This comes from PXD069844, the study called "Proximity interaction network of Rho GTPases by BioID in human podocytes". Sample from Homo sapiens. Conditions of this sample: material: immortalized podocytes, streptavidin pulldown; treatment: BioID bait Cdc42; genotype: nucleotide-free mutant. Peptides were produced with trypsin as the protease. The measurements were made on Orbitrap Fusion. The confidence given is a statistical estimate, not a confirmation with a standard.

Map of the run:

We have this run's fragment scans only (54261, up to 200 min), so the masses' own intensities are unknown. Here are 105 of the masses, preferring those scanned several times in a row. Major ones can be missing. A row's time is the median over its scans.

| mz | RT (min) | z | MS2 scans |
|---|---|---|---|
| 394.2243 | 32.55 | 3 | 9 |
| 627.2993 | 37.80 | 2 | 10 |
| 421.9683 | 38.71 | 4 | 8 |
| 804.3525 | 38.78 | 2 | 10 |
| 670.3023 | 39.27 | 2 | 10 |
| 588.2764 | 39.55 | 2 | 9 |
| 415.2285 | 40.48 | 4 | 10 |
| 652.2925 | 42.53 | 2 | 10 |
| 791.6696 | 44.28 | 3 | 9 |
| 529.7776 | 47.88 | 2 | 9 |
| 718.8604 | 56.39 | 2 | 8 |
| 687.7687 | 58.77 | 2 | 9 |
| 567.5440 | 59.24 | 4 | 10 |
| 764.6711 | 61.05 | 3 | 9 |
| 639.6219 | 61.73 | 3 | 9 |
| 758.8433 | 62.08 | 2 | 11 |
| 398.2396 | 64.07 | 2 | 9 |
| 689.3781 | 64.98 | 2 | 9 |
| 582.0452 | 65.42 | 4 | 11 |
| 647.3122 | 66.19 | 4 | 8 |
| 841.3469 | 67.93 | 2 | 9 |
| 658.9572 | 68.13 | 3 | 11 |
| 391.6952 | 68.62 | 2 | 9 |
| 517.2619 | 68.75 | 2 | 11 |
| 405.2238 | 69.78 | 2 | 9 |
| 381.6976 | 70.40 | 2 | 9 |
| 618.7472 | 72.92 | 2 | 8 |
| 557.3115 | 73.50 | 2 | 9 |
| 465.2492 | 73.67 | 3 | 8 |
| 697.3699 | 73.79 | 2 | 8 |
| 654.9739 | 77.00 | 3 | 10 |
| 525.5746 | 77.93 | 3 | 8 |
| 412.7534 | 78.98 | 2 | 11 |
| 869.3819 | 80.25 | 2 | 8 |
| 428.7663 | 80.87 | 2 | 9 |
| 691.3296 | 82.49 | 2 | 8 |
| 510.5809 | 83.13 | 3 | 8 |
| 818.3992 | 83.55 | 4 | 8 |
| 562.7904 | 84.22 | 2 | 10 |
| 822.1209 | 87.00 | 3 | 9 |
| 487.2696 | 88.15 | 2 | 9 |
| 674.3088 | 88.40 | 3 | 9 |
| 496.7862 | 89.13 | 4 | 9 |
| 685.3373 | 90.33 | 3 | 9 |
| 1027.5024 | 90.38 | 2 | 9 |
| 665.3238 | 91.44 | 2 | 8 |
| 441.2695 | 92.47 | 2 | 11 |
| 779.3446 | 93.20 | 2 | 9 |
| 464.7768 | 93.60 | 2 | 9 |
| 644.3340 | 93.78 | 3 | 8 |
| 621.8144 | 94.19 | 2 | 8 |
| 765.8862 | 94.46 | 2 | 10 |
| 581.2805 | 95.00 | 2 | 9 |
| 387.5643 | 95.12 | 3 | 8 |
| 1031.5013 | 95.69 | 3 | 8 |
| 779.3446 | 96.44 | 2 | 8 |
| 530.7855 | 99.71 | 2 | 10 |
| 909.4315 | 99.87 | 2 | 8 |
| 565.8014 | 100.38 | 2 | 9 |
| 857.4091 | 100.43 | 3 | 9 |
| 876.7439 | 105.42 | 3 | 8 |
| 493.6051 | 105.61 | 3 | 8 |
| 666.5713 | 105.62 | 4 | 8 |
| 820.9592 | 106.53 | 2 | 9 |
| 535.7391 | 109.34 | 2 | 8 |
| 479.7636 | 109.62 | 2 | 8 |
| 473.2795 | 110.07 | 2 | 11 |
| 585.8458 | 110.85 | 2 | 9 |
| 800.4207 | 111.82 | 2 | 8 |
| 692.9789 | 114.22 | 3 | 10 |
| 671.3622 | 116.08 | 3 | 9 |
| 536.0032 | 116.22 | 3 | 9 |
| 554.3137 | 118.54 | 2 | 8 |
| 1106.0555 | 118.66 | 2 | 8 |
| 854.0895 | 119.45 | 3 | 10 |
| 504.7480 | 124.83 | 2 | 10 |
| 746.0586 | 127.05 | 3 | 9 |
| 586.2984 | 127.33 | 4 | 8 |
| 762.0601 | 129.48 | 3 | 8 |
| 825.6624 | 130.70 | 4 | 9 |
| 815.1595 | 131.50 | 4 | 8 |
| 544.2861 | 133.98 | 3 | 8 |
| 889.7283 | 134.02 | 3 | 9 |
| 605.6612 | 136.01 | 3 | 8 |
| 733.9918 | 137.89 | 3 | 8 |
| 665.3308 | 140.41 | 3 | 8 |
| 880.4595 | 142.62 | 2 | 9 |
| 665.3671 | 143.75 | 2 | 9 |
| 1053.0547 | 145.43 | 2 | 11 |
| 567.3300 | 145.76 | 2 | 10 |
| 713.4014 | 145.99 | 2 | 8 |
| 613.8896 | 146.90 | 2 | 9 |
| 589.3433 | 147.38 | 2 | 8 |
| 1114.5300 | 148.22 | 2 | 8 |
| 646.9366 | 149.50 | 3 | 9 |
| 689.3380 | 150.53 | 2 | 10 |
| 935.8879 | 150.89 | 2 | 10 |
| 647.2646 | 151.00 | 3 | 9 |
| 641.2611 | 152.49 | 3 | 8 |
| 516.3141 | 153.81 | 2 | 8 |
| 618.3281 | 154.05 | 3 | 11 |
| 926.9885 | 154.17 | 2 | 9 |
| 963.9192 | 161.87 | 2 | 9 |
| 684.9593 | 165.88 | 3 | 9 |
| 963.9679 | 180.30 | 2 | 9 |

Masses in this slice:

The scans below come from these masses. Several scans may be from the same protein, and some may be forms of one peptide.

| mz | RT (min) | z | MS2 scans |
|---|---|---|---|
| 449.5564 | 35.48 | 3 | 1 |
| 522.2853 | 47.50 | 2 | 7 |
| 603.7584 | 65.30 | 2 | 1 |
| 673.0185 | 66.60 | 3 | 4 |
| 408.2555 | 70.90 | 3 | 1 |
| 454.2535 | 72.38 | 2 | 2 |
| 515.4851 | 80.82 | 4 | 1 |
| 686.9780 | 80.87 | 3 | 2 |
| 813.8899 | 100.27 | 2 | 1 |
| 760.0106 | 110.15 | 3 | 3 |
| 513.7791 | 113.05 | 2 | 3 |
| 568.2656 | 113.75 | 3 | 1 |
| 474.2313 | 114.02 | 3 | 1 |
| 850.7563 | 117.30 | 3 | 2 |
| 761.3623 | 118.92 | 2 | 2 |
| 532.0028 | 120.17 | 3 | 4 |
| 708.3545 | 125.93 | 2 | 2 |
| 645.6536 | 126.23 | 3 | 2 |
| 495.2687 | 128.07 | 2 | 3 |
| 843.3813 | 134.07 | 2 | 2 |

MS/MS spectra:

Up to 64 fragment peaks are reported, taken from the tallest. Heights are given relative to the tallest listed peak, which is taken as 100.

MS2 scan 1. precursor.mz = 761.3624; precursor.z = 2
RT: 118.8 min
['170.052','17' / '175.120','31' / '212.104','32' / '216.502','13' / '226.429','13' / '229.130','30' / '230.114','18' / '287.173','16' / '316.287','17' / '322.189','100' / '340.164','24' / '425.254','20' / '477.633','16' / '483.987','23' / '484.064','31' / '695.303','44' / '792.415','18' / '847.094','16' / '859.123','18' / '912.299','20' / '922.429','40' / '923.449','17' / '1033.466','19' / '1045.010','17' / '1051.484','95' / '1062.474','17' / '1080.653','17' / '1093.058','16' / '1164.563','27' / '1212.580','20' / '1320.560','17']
Putative IDs: {"AGTQIENIEEDFR": "99%"}
Source protein: Alpha-actinin-1 (ACTN1, P12814) (or a close relative)
Fragment assignments:
322.189	y2
695.303	y5
922.429	y7
212.104	b3-H2O
175.120	y1
1164.563	y9
340.164	b4-H2O
1033.466	y8-H2O
230.114	b3

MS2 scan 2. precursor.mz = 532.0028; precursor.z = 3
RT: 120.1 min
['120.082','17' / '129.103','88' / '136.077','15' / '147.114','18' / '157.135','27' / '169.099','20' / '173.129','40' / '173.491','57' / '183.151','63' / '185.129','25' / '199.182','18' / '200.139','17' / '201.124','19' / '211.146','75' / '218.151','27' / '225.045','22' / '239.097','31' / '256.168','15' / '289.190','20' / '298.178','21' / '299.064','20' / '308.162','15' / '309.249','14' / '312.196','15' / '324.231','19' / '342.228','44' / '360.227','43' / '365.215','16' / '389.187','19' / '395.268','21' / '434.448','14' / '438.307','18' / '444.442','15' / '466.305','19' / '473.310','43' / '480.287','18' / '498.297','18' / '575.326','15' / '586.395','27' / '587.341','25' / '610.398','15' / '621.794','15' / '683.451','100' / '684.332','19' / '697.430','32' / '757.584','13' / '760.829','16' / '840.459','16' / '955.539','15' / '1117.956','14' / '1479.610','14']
Putative IDs: {"IAKPLSSLTPLIAAAK": "99%"}
Source protein: Serine/threonine-protein kinase PAK 1 (PAK1, Q13153)
Fragment assignments:
683.451	y7
129.103	y1-H2O
342.228	y7++
360.227	y4
473.310	y5
697.430	b7
586.395	y6
157.135	a2
218.151	y2
185.129	b2
298.178	int. PLS
395.268	int. PLIA
289.190	y3
466.305	int. PLIAA
324.231	int. PLI
201.124	y2-NH3
498.297	int. PLSSL
147.114	y1
200.139	y2-H2O
610.398	b6
256.168	int. IAA
312.196	int. LTP

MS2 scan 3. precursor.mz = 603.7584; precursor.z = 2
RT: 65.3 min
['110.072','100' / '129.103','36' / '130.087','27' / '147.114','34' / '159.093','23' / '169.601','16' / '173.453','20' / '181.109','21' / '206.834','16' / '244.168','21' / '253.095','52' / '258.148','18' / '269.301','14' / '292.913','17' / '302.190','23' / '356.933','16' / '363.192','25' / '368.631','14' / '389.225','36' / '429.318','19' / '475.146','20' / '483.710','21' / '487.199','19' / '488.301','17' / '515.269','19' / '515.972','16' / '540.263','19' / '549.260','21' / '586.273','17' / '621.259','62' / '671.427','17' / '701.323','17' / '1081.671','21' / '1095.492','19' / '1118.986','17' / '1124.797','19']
Putative IDs: {"HDSFVPC[Carboxymethyl]SEK": "99%"}
Source protein: ARF GTPase-activating protein GIT1 (GIT1, Q9Y2X7)
Fragment assignments:
110.072	imm H
621.259	y5
253.095	b2
129.103	y1-H2O
147.114	y1
130.087	y1-NH3
363.192	y3
487.199	b4
258.148	y2-H2O
586.273	b5

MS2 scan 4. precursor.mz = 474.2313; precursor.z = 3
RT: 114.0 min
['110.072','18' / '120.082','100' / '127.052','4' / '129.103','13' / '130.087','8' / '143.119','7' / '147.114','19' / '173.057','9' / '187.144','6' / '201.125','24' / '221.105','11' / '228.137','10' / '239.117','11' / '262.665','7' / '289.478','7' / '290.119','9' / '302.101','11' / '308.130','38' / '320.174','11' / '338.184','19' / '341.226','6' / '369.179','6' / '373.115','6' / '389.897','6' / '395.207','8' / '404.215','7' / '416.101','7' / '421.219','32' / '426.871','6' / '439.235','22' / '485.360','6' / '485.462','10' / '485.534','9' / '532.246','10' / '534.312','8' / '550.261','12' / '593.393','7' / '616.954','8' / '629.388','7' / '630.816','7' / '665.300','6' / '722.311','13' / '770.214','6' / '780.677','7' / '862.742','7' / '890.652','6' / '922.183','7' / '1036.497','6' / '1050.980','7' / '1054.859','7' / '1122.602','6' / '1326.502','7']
Putative IDs: {"SLHTLFGDELC[Carboxymethyl]K": "99%"}
Source protein: Albumin (ALB, P02769, Bos taurus), a common contaminant
Fragment assignments:
120.082	imm F
308.130	y2
421.219	y3
201.125	b2
439.235	b4
338.184	b3
147.114	y1
110.072	imm H
722.311	y6
129.103	y1-H2O
550.261	y4
239.117	int. HT
320.174	b3-H2O
221.105	int. HT-H2O
302.101	int. GDE
532.246	y4-H2O
173.057	int. GD
290.119	y2-H2O
130.087	y1-NH3
534.312	b5-H2O

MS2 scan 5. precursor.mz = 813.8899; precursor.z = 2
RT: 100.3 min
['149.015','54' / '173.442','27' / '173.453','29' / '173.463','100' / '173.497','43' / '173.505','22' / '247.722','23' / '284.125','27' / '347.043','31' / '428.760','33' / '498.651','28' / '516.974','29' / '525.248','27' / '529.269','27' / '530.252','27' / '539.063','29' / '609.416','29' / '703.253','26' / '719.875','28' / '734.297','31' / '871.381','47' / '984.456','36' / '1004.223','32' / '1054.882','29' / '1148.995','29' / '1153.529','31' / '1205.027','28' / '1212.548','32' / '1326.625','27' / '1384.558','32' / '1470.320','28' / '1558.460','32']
Putative IDs: {"ETALDILHNENSDR": "90%"}
Source protein: Merlin (NF2, P35240)
Fragment assignments:
871.381	y7
984.456	y8
1212.548	y10
734.297	y6
284.125	b3-H2O
530.252	b5

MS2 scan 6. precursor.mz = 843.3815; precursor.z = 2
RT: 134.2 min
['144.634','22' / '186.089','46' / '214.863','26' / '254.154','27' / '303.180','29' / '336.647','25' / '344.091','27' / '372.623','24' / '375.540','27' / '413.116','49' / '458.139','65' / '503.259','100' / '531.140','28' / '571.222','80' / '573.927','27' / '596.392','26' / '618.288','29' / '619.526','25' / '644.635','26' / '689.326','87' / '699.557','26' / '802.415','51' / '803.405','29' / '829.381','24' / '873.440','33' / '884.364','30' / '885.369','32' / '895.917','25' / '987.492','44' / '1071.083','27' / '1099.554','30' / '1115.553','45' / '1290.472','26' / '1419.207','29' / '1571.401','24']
Putative IDs: {"[Gln->pyro-Glu]-QC[Carboxymethyl]ANLQNAIADAEQR": "99%"}
Source protein: Keratin, type II cytoskeletal 5 (KRT5, P13647) (or a close relative), a common contaminant
Fragment assignments:
503.259	y4
689.326	y6
571.222	b5
458.139	b4
802.415	y7
186.089	int. AN
1115.553	y10
987.492	y9
873.440	y8
885.369	b8 isotope
884.364	b8
303.180	y2
618.288	y5
344.091	b3

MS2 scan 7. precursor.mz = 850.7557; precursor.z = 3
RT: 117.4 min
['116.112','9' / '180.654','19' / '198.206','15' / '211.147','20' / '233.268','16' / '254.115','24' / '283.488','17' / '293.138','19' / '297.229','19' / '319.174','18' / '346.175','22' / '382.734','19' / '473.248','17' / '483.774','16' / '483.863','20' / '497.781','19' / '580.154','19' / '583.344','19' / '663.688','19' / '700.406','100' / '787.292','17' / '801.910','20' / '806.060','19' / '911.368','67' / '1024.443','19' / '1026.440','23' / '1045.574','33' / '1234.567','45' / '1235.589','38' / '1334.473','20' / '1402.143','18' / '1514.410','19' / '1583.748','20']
Putative IDs: {"KGVSASAVPFTPSSPLLSC[Carboxymethyl]SQEGSR": "90%"}
Source protein: ARF GTPase-activating protein GIT1 (GIT1, Q9Y2X7)
Fragment assignments:
700.406	b8
911.368	y8
1234.567	y11
1045.574	b11
346.175	int. PFT
1024.443	y9
319.174	y3

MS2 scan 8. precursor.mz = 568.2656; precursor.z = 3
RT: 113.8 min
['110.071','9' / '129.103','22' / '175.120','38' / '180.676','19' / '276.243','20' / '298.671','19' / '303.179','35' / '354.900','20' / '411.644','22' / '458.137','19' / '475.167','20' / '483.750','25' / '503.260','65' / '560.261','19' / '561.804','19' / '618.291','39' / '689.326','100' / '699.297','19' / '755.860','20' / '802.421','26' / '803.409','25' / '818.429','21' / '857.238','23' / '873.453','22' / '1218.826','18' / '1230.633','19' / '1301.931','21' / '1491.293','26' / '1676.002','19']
Compared with scan 6, the neutral mass is about 17.03 Da heavier. Recurring here: scan 6's y2, y4, y5, y6, y7 and y8. Moved by the same mass: that scan's b4 to 475.167.
Putative IDs: {"QC[Carboxymethyl]ANLQNAIADAEQR": "99%"}
Source protein: Keratin, type II cytoskeletal 5 (KRT5, P13647) (or a close relative), a common contaminant
Fragment assignments:
689.326	y6
503.260	y4
618.291	y5
175.120	y1
303.179	y2
802.421	y7
873.453	y8
475.167	b4
458.137	b4-NH3
699.297	b6-NH3

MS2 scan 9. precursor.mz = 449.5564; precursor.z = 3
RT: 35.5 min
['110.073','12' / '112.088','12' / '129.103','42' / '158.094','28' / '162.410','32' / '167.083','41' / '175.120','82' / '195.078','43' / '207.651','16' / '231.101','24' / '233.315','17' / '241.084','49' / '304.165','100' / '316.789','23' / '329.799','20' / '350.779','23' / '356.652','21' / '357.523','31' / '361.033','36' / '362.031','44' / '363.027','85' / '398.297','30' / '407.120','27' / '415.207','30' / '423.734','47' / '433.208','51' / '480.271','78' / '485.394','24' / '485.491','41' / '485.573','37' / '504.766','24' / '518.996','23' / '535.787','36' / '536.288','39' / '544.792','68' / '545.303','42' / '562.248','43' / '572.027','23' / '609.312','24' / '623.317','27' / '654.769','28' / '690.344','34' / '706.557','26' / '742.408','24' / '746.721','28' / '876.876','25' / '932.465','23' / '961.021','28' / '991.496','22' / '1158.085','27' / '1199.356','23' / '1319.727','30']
Putative IDs: {"EEELRKEEER": "99%"}
Source protein: Drebrin (DBN1, Q16643)
Fragment assignments:
304.165	y2
175.120	y1
480.271	y7++
544.792	y8++
433.208	y3
241.084	b2-H2O
423.734	y6++
562.248	y4
536.288	y8-NH3++
535.787	y8-H2O++
690.344	y5
415.207	y6-NH3++
158.094	y1-NH3
231.101	a2
609.312	y9++
112.088	imm R-NH3

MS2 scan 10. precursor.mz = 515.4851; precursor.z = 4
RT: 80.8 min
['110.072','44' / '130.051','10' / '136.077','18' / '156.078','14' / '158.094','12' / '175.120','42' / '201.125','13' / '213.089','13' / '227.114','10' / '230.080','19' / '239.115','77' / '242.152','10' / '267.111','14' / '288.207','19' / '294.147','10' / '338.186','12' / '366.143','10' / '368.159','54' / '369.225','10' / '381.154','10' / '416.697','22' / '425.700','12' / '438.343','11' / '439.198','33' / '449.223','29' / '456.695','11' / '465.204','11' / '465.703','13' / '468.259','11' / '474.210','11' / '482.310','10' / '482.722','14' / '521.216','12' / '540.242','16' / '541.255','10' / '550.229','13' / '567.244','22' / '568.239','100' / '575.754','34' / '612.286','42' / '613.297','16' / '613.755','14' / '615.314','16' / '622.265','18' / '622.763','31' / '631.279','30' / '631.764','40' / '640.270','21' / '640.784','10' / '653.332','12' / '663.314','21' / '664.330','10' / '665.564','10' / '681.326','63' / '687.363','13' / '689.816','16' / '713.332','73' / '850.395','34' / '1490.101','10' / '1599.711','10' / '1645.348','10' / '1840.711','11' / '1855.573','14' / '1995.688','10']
Putative IDs: {"THEAEIVEGENHTYC[Carboxymethyl]IR": "99%"}
Source protein: Filamin-A (FLNA, P21333)
Fragment assignments:
568.239	b5
239.115	b2
713.332	y5
681.326	b6
368.159	b3
110.072	imm H
175.120	y1
612.286	y4
631.764	y10-NH3++
575.754	y9++
850.395	y6
439.198	b4
631.279	y10-H2O++
449.223	y3
567.244	y9-NH3++
416.697	y6-H2O++
640.270	y10++
663.314	b6-H2O
288.207	y2
136.077	imm Y
689.816	y11++
540.242	a5
267.111	int. HE
482.722	y7++
550.229	b5-H2O
425.700	y6++
158.094	y1-NH3
653.332	a6
474.210	y7-NH3++
381.154	int. ENH

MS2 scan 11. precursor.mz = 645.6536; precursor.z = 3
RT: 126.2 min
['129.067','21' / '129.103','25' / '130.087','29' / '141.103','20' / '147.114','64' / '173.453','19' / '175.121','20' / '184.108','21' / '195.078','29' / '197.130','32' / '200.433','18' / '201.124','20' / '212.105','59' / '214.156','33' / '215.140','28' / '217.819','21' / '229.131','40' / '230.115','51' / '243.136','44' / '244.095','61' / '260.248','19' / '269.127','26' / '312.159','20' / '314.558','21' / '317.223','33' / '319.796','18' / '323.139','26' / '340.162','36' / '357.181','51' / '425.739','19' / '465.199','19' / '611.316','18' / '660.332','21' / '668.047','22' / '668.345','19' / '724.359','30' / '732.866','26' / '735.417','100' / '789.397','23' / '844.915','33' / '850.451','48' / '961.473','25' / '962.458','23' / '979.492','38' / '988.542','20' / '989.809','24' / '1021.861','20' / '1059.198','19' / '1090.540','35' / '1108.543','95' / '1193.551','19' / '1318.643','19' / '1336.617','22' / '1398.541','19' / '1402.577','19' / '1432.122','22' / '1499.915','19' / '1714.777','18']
Compared with scan 1, this peptide measures about 413.23 Da heavier. Recurring here: scan 1's b3. Shifted by that mass: scan 1's y2 to 735.417 (y6 here), y5 to 1108.543 (y9 here).
Putative IDs: {"AGTQIENIEEDFRDGLK": "99%"}
Source protein: Alpha-actinin-1 (ACTN1, P12814)
Fragment assignments:
735.417	y6
1108.543	y9
147.114	y1
244.095	int. EN
212.105	b3-H2O
230.115	b3
357.181	int. IEN
850.451	y7
243.136	int. IE
979.492	y8
340.162	b4-H2O
1090.540	y9-H2O
317.223	y3
844.915	y14-NH3++
130.087	y1-NH3
215.140	int. IE-CO
732.866	y12++
961.473	y8-H2O
129.103	y1-H2O
962.458	y8-NH3
789.397	y13++
129.067	b2
668.345	y11++
1318.643	y11-NH3
611.316	y10++

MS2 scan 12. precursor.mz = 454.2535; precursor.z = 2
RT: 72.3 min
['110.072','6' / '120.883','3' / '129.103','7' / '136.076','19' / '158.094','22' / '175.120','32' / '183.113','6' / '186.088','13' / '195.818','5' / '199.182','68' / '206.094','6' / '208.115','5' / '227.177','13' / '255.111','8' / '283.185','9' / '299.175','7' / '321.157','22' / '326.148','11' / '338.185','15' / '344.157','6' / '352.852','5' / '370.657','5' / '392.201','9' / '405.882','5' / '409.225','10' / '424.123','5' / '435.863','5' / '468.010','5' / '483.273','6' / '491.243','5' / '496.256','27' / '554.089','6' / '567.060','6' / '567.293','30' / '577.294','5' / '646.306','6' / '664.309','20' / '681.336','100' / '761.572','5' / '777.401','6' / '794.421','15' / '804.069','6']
Putative IDs: {"LLNASAYR": "99%"}
Source protein: ARF GTPase-activating protein GIT1 (GIT1, Q9Y2X7)
Fragment assignments:
681.336	y6
199.182	a2
175.120	y1
567.293	y5
496.256	y4
321.157	y2-NH3
158.094	y1-NH3
664.309	y6-NH3
136.076	imm Y
794.421	y7
338.185	y2
227.177	b2
186.088	int. NA
409.225	y3
299.175	int. LNA
777.401	y7-NH3
344.157	int. NASA

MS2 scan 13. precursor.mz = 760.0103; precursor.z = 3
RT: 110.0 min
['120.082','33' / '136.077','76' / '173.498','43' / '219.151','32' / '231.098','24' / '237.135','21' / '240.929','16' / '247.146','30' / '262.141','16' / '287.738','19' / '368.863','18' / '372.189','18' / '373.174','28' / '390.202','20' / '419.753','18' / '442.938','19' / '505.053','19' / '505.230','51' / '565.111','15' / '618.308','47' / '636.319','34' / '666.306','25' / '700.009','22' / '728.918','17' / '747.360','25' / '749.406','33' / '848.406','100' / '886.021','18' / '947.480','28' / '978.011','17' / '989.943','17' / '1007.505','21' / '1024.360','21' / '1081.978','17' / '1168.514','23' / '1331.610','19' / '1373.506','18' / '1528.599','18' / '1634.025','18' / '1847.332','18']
Putative IDs: {"VHSPSGALEEC[Carboxymethyl]YVTEIDQDK": "99%"}
Source protein: Filamin-A (FLNA, P21333)
Fragment assignments:
848.406	y7
136.077	imm Y
505.230	y4
618.308	y5
636.319	b7
749.406	b8
373.174	y3-NH3
947.480	y8
747.360	y6
231.098	int. TE
1168.514	b11
1007.505	b10
237.135	b2
390.202	y3
372.189	y3-H2O
262.141	y2

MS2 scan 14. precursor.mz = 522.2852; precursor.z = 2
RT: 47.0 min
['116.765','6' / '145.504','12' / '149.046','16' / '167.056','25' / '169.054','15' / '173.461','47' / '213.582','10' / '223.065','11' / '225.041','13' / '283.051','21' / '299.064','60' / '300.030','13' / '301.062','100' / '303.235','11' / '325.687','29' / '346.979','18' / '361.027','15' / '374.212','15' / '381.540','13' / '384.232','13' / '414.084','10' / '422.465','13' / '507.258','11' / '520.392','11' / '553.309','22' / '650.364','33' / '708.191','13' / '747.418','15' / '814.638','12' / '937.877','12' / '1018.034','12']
Putative IDs: {"QAPPPPPPSR": "90%"}
Source protein: Actin nucleation-promoting factor WASL (WASL, O00401)
Fragment assignments:
650.364	y6
325.687	y6++
553.309	y5
747.418	y7
374.212	y7++

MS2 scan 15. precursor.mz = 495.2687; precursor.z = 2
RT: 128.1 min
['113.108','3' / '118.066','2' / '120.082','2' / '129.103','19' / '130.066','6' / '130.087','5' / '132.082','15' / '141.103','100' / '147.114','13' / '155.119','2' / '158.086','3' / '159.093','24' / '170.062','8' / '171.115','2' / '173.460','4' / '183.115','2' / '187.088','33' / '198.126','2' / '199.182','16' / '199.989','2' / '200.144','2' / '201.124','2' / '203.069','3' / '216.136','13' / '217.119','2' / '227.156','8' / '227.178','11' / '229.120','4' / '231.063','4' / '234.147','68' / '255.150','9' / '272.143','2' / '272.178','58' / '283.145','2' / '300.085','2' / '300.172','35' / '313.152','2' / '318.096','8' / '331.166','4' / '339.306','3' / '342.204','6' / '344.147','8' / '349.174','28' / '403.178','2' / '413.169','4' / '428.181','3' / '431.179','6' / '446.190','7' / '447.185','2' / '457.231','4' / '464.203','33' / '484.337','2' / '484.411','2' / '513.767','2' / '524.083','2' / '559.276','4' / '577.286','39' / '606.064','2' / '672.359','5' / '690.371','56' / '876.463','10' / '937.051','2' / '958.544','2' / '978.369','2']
Putative IDs: {"LWLLDDSK": "99%"}
Source protein: SH2/SH3 adapter protein NCK1 (NCK1, P16333) (or a close relative)
Fragment assignments:
234.147	y2
272.178	a2
690.371	y6
577.286	y5
300.172	b2
464.203	y4
349.174	y3
159.093	imm W
129.103	y1-H2O
199.182	int. LL-CO
216.136	y2-H2O
147.114	y1
227.178	int. LL
344.147	int. LDD
318.096	int. DDS
446.190	y4-H2O
431.179	int. LDDS
342.204	int. LLD
130.087	y1-NH3
672.359	y6-H2O
457.231	int. LLDD
229.120	int. LD
231.063	int. DD
331.166	y3-H2O
559.276	y5-H2O
203.069	int. DS
300.085	int. DDS-H2O
217.119	y2-NH3
201.124	int. LD-CO

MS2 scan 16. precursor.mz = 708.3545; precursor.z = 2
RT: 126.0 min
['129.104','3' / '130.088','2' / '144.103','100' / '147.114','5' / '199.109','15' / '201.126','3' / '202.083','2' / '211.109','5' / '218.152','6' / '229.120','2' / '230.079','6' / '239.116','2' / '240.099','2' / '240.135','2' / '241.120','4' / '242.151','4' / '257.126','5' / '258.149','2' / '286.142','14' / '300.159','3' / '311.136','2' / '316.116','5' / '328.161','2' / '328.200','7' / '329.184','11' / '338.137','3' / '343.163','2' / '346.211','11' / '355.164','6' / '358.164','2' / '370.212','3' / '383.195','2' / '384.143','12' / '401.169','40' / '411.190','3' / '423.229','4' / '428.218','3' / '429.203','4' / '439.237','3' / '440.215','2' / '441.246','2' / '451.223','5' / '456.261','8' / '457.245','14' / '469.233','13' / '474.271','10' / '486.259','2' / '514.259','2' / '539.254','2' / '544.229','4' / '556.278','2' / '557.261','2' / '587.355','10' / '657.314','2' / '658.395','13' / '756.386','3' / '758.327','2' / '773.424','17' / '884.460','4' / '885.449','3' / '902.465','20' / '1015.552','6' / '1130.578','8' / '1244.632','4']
Putative IDs: {"K[Formyl]EDIAVNGEVEGK": "40%", "none of these": "60%"}
Source protein: Neurofilament medium polypeptide (NEFM, P07197), if the peptide is right
Fragment assignments:
401.169	b3
902.465	y9
286.142	b2
384.143	b3-NH3
1130.578	y11
1015.552	y10
147.114	y1
884.460	y9-H2O
429.203	int. EDIA
129.104	a1
300.159	int. DIA
428.218	b8++
130.088	y1-NH3
258.149	a2
358.164	int. EDI
486.259	a4
514.259	b4

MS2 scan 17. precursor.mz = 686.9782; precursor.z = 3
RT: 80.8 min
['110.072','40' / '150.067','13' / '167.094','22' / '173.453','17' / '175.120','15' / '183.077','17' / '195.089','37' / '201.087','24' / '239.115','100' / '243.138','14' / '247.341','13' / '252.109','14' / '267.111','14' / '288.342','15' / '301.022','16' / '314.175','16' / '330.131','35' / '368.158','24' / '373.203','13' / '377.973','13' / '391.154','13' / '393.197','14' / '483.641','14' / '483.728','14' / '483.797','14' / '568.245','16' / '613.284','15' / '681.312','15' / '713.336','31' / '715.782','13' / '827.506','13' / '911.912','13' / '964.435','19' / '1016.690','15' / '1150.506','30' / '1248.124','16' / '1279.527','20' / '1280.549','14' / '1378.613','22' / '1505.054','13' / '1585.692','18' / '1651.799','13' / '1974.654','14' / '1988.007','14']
The same neutral mass as scan 10, at another charge and at about the same time. Recurring here: scan 10's b2, b3, b5, b6, y1 and y5.
Putative IDs: {"THEAEIVEGENHTYC[Carboxymethyl]IR": "99%"}
Source protein: Filamin-A (FLNA, P21333)
Fragment assignments:
239.115	b2
110.072	imm H
330.131	int. EAE
713.336	y5
1150.506	y9
201.087	int. EA
368.158	b3
1378.613	y11
1279.527	y10
964.435	y7
183.077	int. EA-H2O
568.245	b5
314.175	int. AEI
175.120	y1
681.312	b6
267.111	int. HE
483.728	b9++
252.109	int. NH

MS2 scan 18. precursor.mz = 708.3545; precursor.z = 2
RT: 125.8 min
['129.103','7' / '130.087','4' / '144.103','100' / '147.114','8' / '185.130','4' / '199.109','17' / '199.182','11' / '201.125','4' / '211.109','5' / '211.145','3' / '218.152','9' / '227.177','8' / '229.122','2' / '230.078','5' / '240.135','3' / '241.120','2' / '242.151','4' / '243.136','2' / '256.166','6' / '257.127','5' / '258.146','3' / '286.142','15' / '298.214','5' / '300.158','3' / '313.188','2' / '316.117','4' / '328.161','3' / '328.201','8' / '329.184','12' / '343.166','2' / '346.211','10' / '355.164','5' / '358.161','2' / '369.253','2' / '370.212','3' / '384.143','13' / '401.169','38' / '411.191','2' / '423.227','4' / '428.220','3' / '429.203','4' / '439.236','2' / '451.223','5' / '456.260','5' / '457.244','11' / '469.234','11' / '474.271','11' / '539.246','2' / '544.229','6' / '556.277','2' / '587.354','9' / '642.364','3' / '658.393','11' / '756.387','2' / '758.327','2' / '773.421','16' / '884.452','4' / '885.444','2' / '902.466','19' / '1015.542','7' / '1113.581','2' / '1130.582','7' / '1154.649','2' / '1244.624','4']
Putative IDs: {"K[Formyl]EDIAVNGEVEGK": "40%", "none of these": "60%"}
Source protein: Neurofilament medium polypeptide (NEFM, P07197), if the peptide is right
Fragment assignments:
401.169	b3
902.466	y9
286.142	b2
384.143	b3-NH3
147.114	y1
1015.542	y10
1130.582	y11
129.103	a1
429.203	int. EDIA
884.452	y9-H2O
130.087	y1-NH3
300.158	int. DIA
428.220	b8++
258.146	a2
358.161	int. EDI
885.444	y9-NH3

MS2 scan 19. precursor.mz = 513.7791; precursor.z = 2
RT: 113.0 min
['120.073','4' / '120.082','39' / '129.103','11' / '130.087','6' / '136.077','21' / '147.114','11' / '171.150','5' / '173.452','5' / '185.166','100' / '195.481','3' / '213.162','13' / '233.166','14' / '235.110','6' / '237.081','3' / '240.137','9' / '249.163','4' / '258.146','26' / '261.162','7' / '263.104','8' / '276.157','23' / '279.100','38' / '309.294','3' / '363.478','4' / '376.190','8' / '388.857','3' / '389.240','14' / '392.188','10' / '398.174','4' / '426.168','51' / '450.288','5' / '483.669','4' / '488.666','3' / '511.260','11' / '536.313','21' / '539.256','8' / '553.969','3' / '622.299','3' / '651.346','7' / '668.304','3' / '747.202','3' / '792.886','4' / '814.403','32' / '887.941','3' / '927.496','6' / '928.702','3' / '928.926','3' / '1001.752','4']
Putative IDs: {"VIYDFIEK": "99%"}
Source protein: Actin nucleation-promoting factor WASL (WASL, O00401)
Fragment assignments:
185.166	a2
426.168	int. YDF
120.082	imm F
279.100	int. YD
814.403	y6
258.146	y2-H2O
276.157	y2
536.313	y4
136.077	imm Y
389.240	y3
233.166	int. FI-CO
213.162	b2
147.114	y1
129.103	y1-H2O
392.188	int. IYD
539.256	int. IYDF
263.104	int. DF
376.190	int. DFI
651.346	y5
261.162	int. FI
235.110	int. DF-CO
927.496	y7
130.087	y1-NH3

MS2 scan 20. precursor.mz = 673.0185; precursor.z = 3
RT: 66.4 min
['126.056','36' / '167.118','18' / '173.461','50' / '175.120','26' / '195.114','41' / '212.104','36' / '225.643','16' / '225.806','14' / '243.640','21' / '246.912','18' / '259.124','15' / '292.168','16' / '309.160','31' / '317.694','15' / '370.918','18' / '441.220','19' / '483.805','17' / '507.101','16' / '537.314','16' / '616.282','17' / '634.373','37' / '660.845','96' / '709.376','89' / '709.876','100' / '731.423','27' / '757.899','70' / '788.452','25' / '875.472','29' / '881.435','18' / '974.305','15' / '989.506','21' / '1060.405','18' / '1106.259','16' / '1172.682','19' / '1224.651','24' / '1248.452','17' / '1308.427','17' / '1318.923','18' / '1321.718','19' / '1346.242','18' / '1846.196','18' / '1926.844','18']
Putative IDs: {"GGPPPPPPPPHNSGPPPPPAR": "99%"}
Source protein: Actin nucleation-promoting factor WASL (WASL, O00401)
Fragment assignments:
709.876	y14++ isotope
660.845	y13++
709.376	y14++
757.899	y15++
195.114	int. PP
634.373	y6
212.104	b3
309.160	b4
875.472	y9
731.423	y7
175.120	y1
788.452	y8
989.506	y10
167.118	int. PP-CO
292.168	int. PPP
537.314	y5

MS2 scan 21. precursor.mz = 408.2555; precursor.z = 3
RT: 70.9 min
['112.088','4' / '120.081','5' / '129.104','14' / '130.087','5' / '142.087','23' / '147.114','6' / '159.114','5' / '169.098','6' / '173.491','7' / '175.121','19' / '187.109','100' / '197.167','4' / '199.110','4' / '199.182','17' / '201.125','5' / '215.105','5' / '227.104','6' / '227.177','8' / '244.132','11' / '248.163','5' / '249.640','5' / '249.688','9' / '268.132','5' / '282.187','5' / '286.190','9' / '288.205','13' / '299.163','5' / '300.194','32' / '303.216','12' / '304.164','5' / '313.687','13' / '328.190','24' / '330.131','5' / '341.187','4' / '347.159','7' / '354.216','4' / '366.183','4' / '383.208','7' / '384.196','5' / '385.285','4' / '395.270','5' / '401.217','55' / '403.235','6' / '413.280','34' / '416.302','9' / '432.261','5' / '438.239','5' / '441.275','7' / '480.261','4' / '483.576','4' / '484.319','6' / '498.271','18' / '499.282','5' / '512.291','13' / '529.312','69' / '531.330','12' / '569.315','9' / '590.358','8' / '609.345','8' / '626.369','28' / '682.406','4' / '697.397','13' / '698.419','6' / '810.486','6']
Putative IDs: {"IK[Carboxymethyl]IIAPPERK": "75%", "none of these": "25%"}
Source protein: Actin, cytoplasmic 2 (ACTG1, P63261) (or a close relative), if the peptide is right
Fragment assignments:
529.312	y4
413.280	b3
300.194	b2
626.369	y5
142.087	b2-NH3++
129.104	y1-H2O
313.687	y5++
512.291	y4-NH3
697.397	y6
303.216	y2
286.190	y2-NH3
609.345	y5-NH3
383.208	int. PER
147.114	y1
484.319	int. K[Carboxymethyl]IIA
810.486	y7
432.261	y3
130.087	y1-NH3
282.187	b2-H2O
395.270	b3-H2O
480.261	int. PPER
112.088	imm R-NH3
385.285	a3

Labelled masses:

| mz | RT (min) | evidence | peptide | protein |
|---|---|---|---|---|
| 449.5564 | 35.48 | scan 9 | EEELRKEEER | DBN1 |
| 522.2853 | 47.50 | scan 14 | QAPPPPPPSR | WASL |
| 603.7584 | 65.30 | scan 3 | HDSFVPC[Carboxymethyl]SEK | GIT1 |
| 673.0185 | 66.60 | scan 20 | GGPPPPPPPPHNSGPPPPPAR | WASL |
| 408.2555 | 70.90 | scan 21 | IK[Carboxymethyl]IIAPPERK (uncertain) | ACTG1 (or a close relative), if the peptide is right |
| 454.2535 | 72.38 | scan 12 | LLNASAYR | GIT1 |
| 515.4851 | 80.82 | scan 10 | THEAEIVEGENHTYC[Carboxymethyl]IR | FLNA |
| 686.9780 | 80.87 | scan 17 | THEAEIVEGENHTYC[Carboxymethyl]IR | FLNA |
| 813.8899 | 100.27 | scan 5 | ETALDILHNENSDR | NF2 |
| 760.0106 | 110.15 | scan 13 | VHSPSGALEEC[Carboxymethyl]YVTEIDQDK | FLNA |
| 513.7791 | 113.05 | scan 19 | VIYDFIEK | WASL |
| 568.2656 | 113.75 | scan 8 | QC[Carboxymethyl]ANLQNAIADAEQR | KRT5 (or a close relative), a contaminant |
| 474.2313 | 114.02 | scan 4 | SLHTLFGDELC[Carboxymethyl]K | ALB of Bos taurus, a contaminant |
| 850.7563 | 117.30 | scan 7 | KGVSASAVPFTPSSPLLSC[Carboxymethyl]SQEGSR | GIT1 |
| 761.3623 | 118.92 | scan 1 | AGTQIENIEEDFR | ACTN1 (or a close relative) |
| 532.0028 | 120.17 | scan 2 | IAKPLSSLTPLIAAAK | PAK1 |
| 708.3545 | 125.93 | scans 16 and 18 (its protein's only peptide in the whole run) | K[Formyl]EDIAVNGEVEGK (only a guess) | NEFM, if the peptide is right (rests on one peptide) |
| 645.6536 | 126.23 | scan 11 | AGTQIENIEEDFRDGLK | ACTN1 |
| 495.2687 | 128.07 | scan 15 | LWLLDDSK | NCK1 (or a close relative) |
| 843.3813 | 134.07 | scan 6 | [Gln->pyro-Glu]-QC[Carboxymethyl]ANLQNAIADAEQR | KRT5 (or a close relative), a contaminant |

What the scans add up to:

- Scans 1 and 11: 2 peptides of Alpha-actinin-1 (ACTN1, P12814). These scans cover residues 48-64 of its 892 residues. 1 of the peptides could also come from a close relative.
- Scans 3, 7 and 12: 3 peptides of ARF GTPase-activating protein GIT1 (GIT1, Q9Y2X7). These scans cover residues 558-582, 668-677 and 704-711 of its 761 residues.
- Scans 10, 13 and 17: 2 peptides of Filamin-A (FLNA, P21333). These scans cover residues 2185-2201 and 2368-2387 of its 2647 residues.
- Scans 14, 19 and 20: 3 peptides of Actin nucleation-promoting factor WASL (WASL, O00401). These scans cover residues 254-261 and 275-305 of its 505 residues.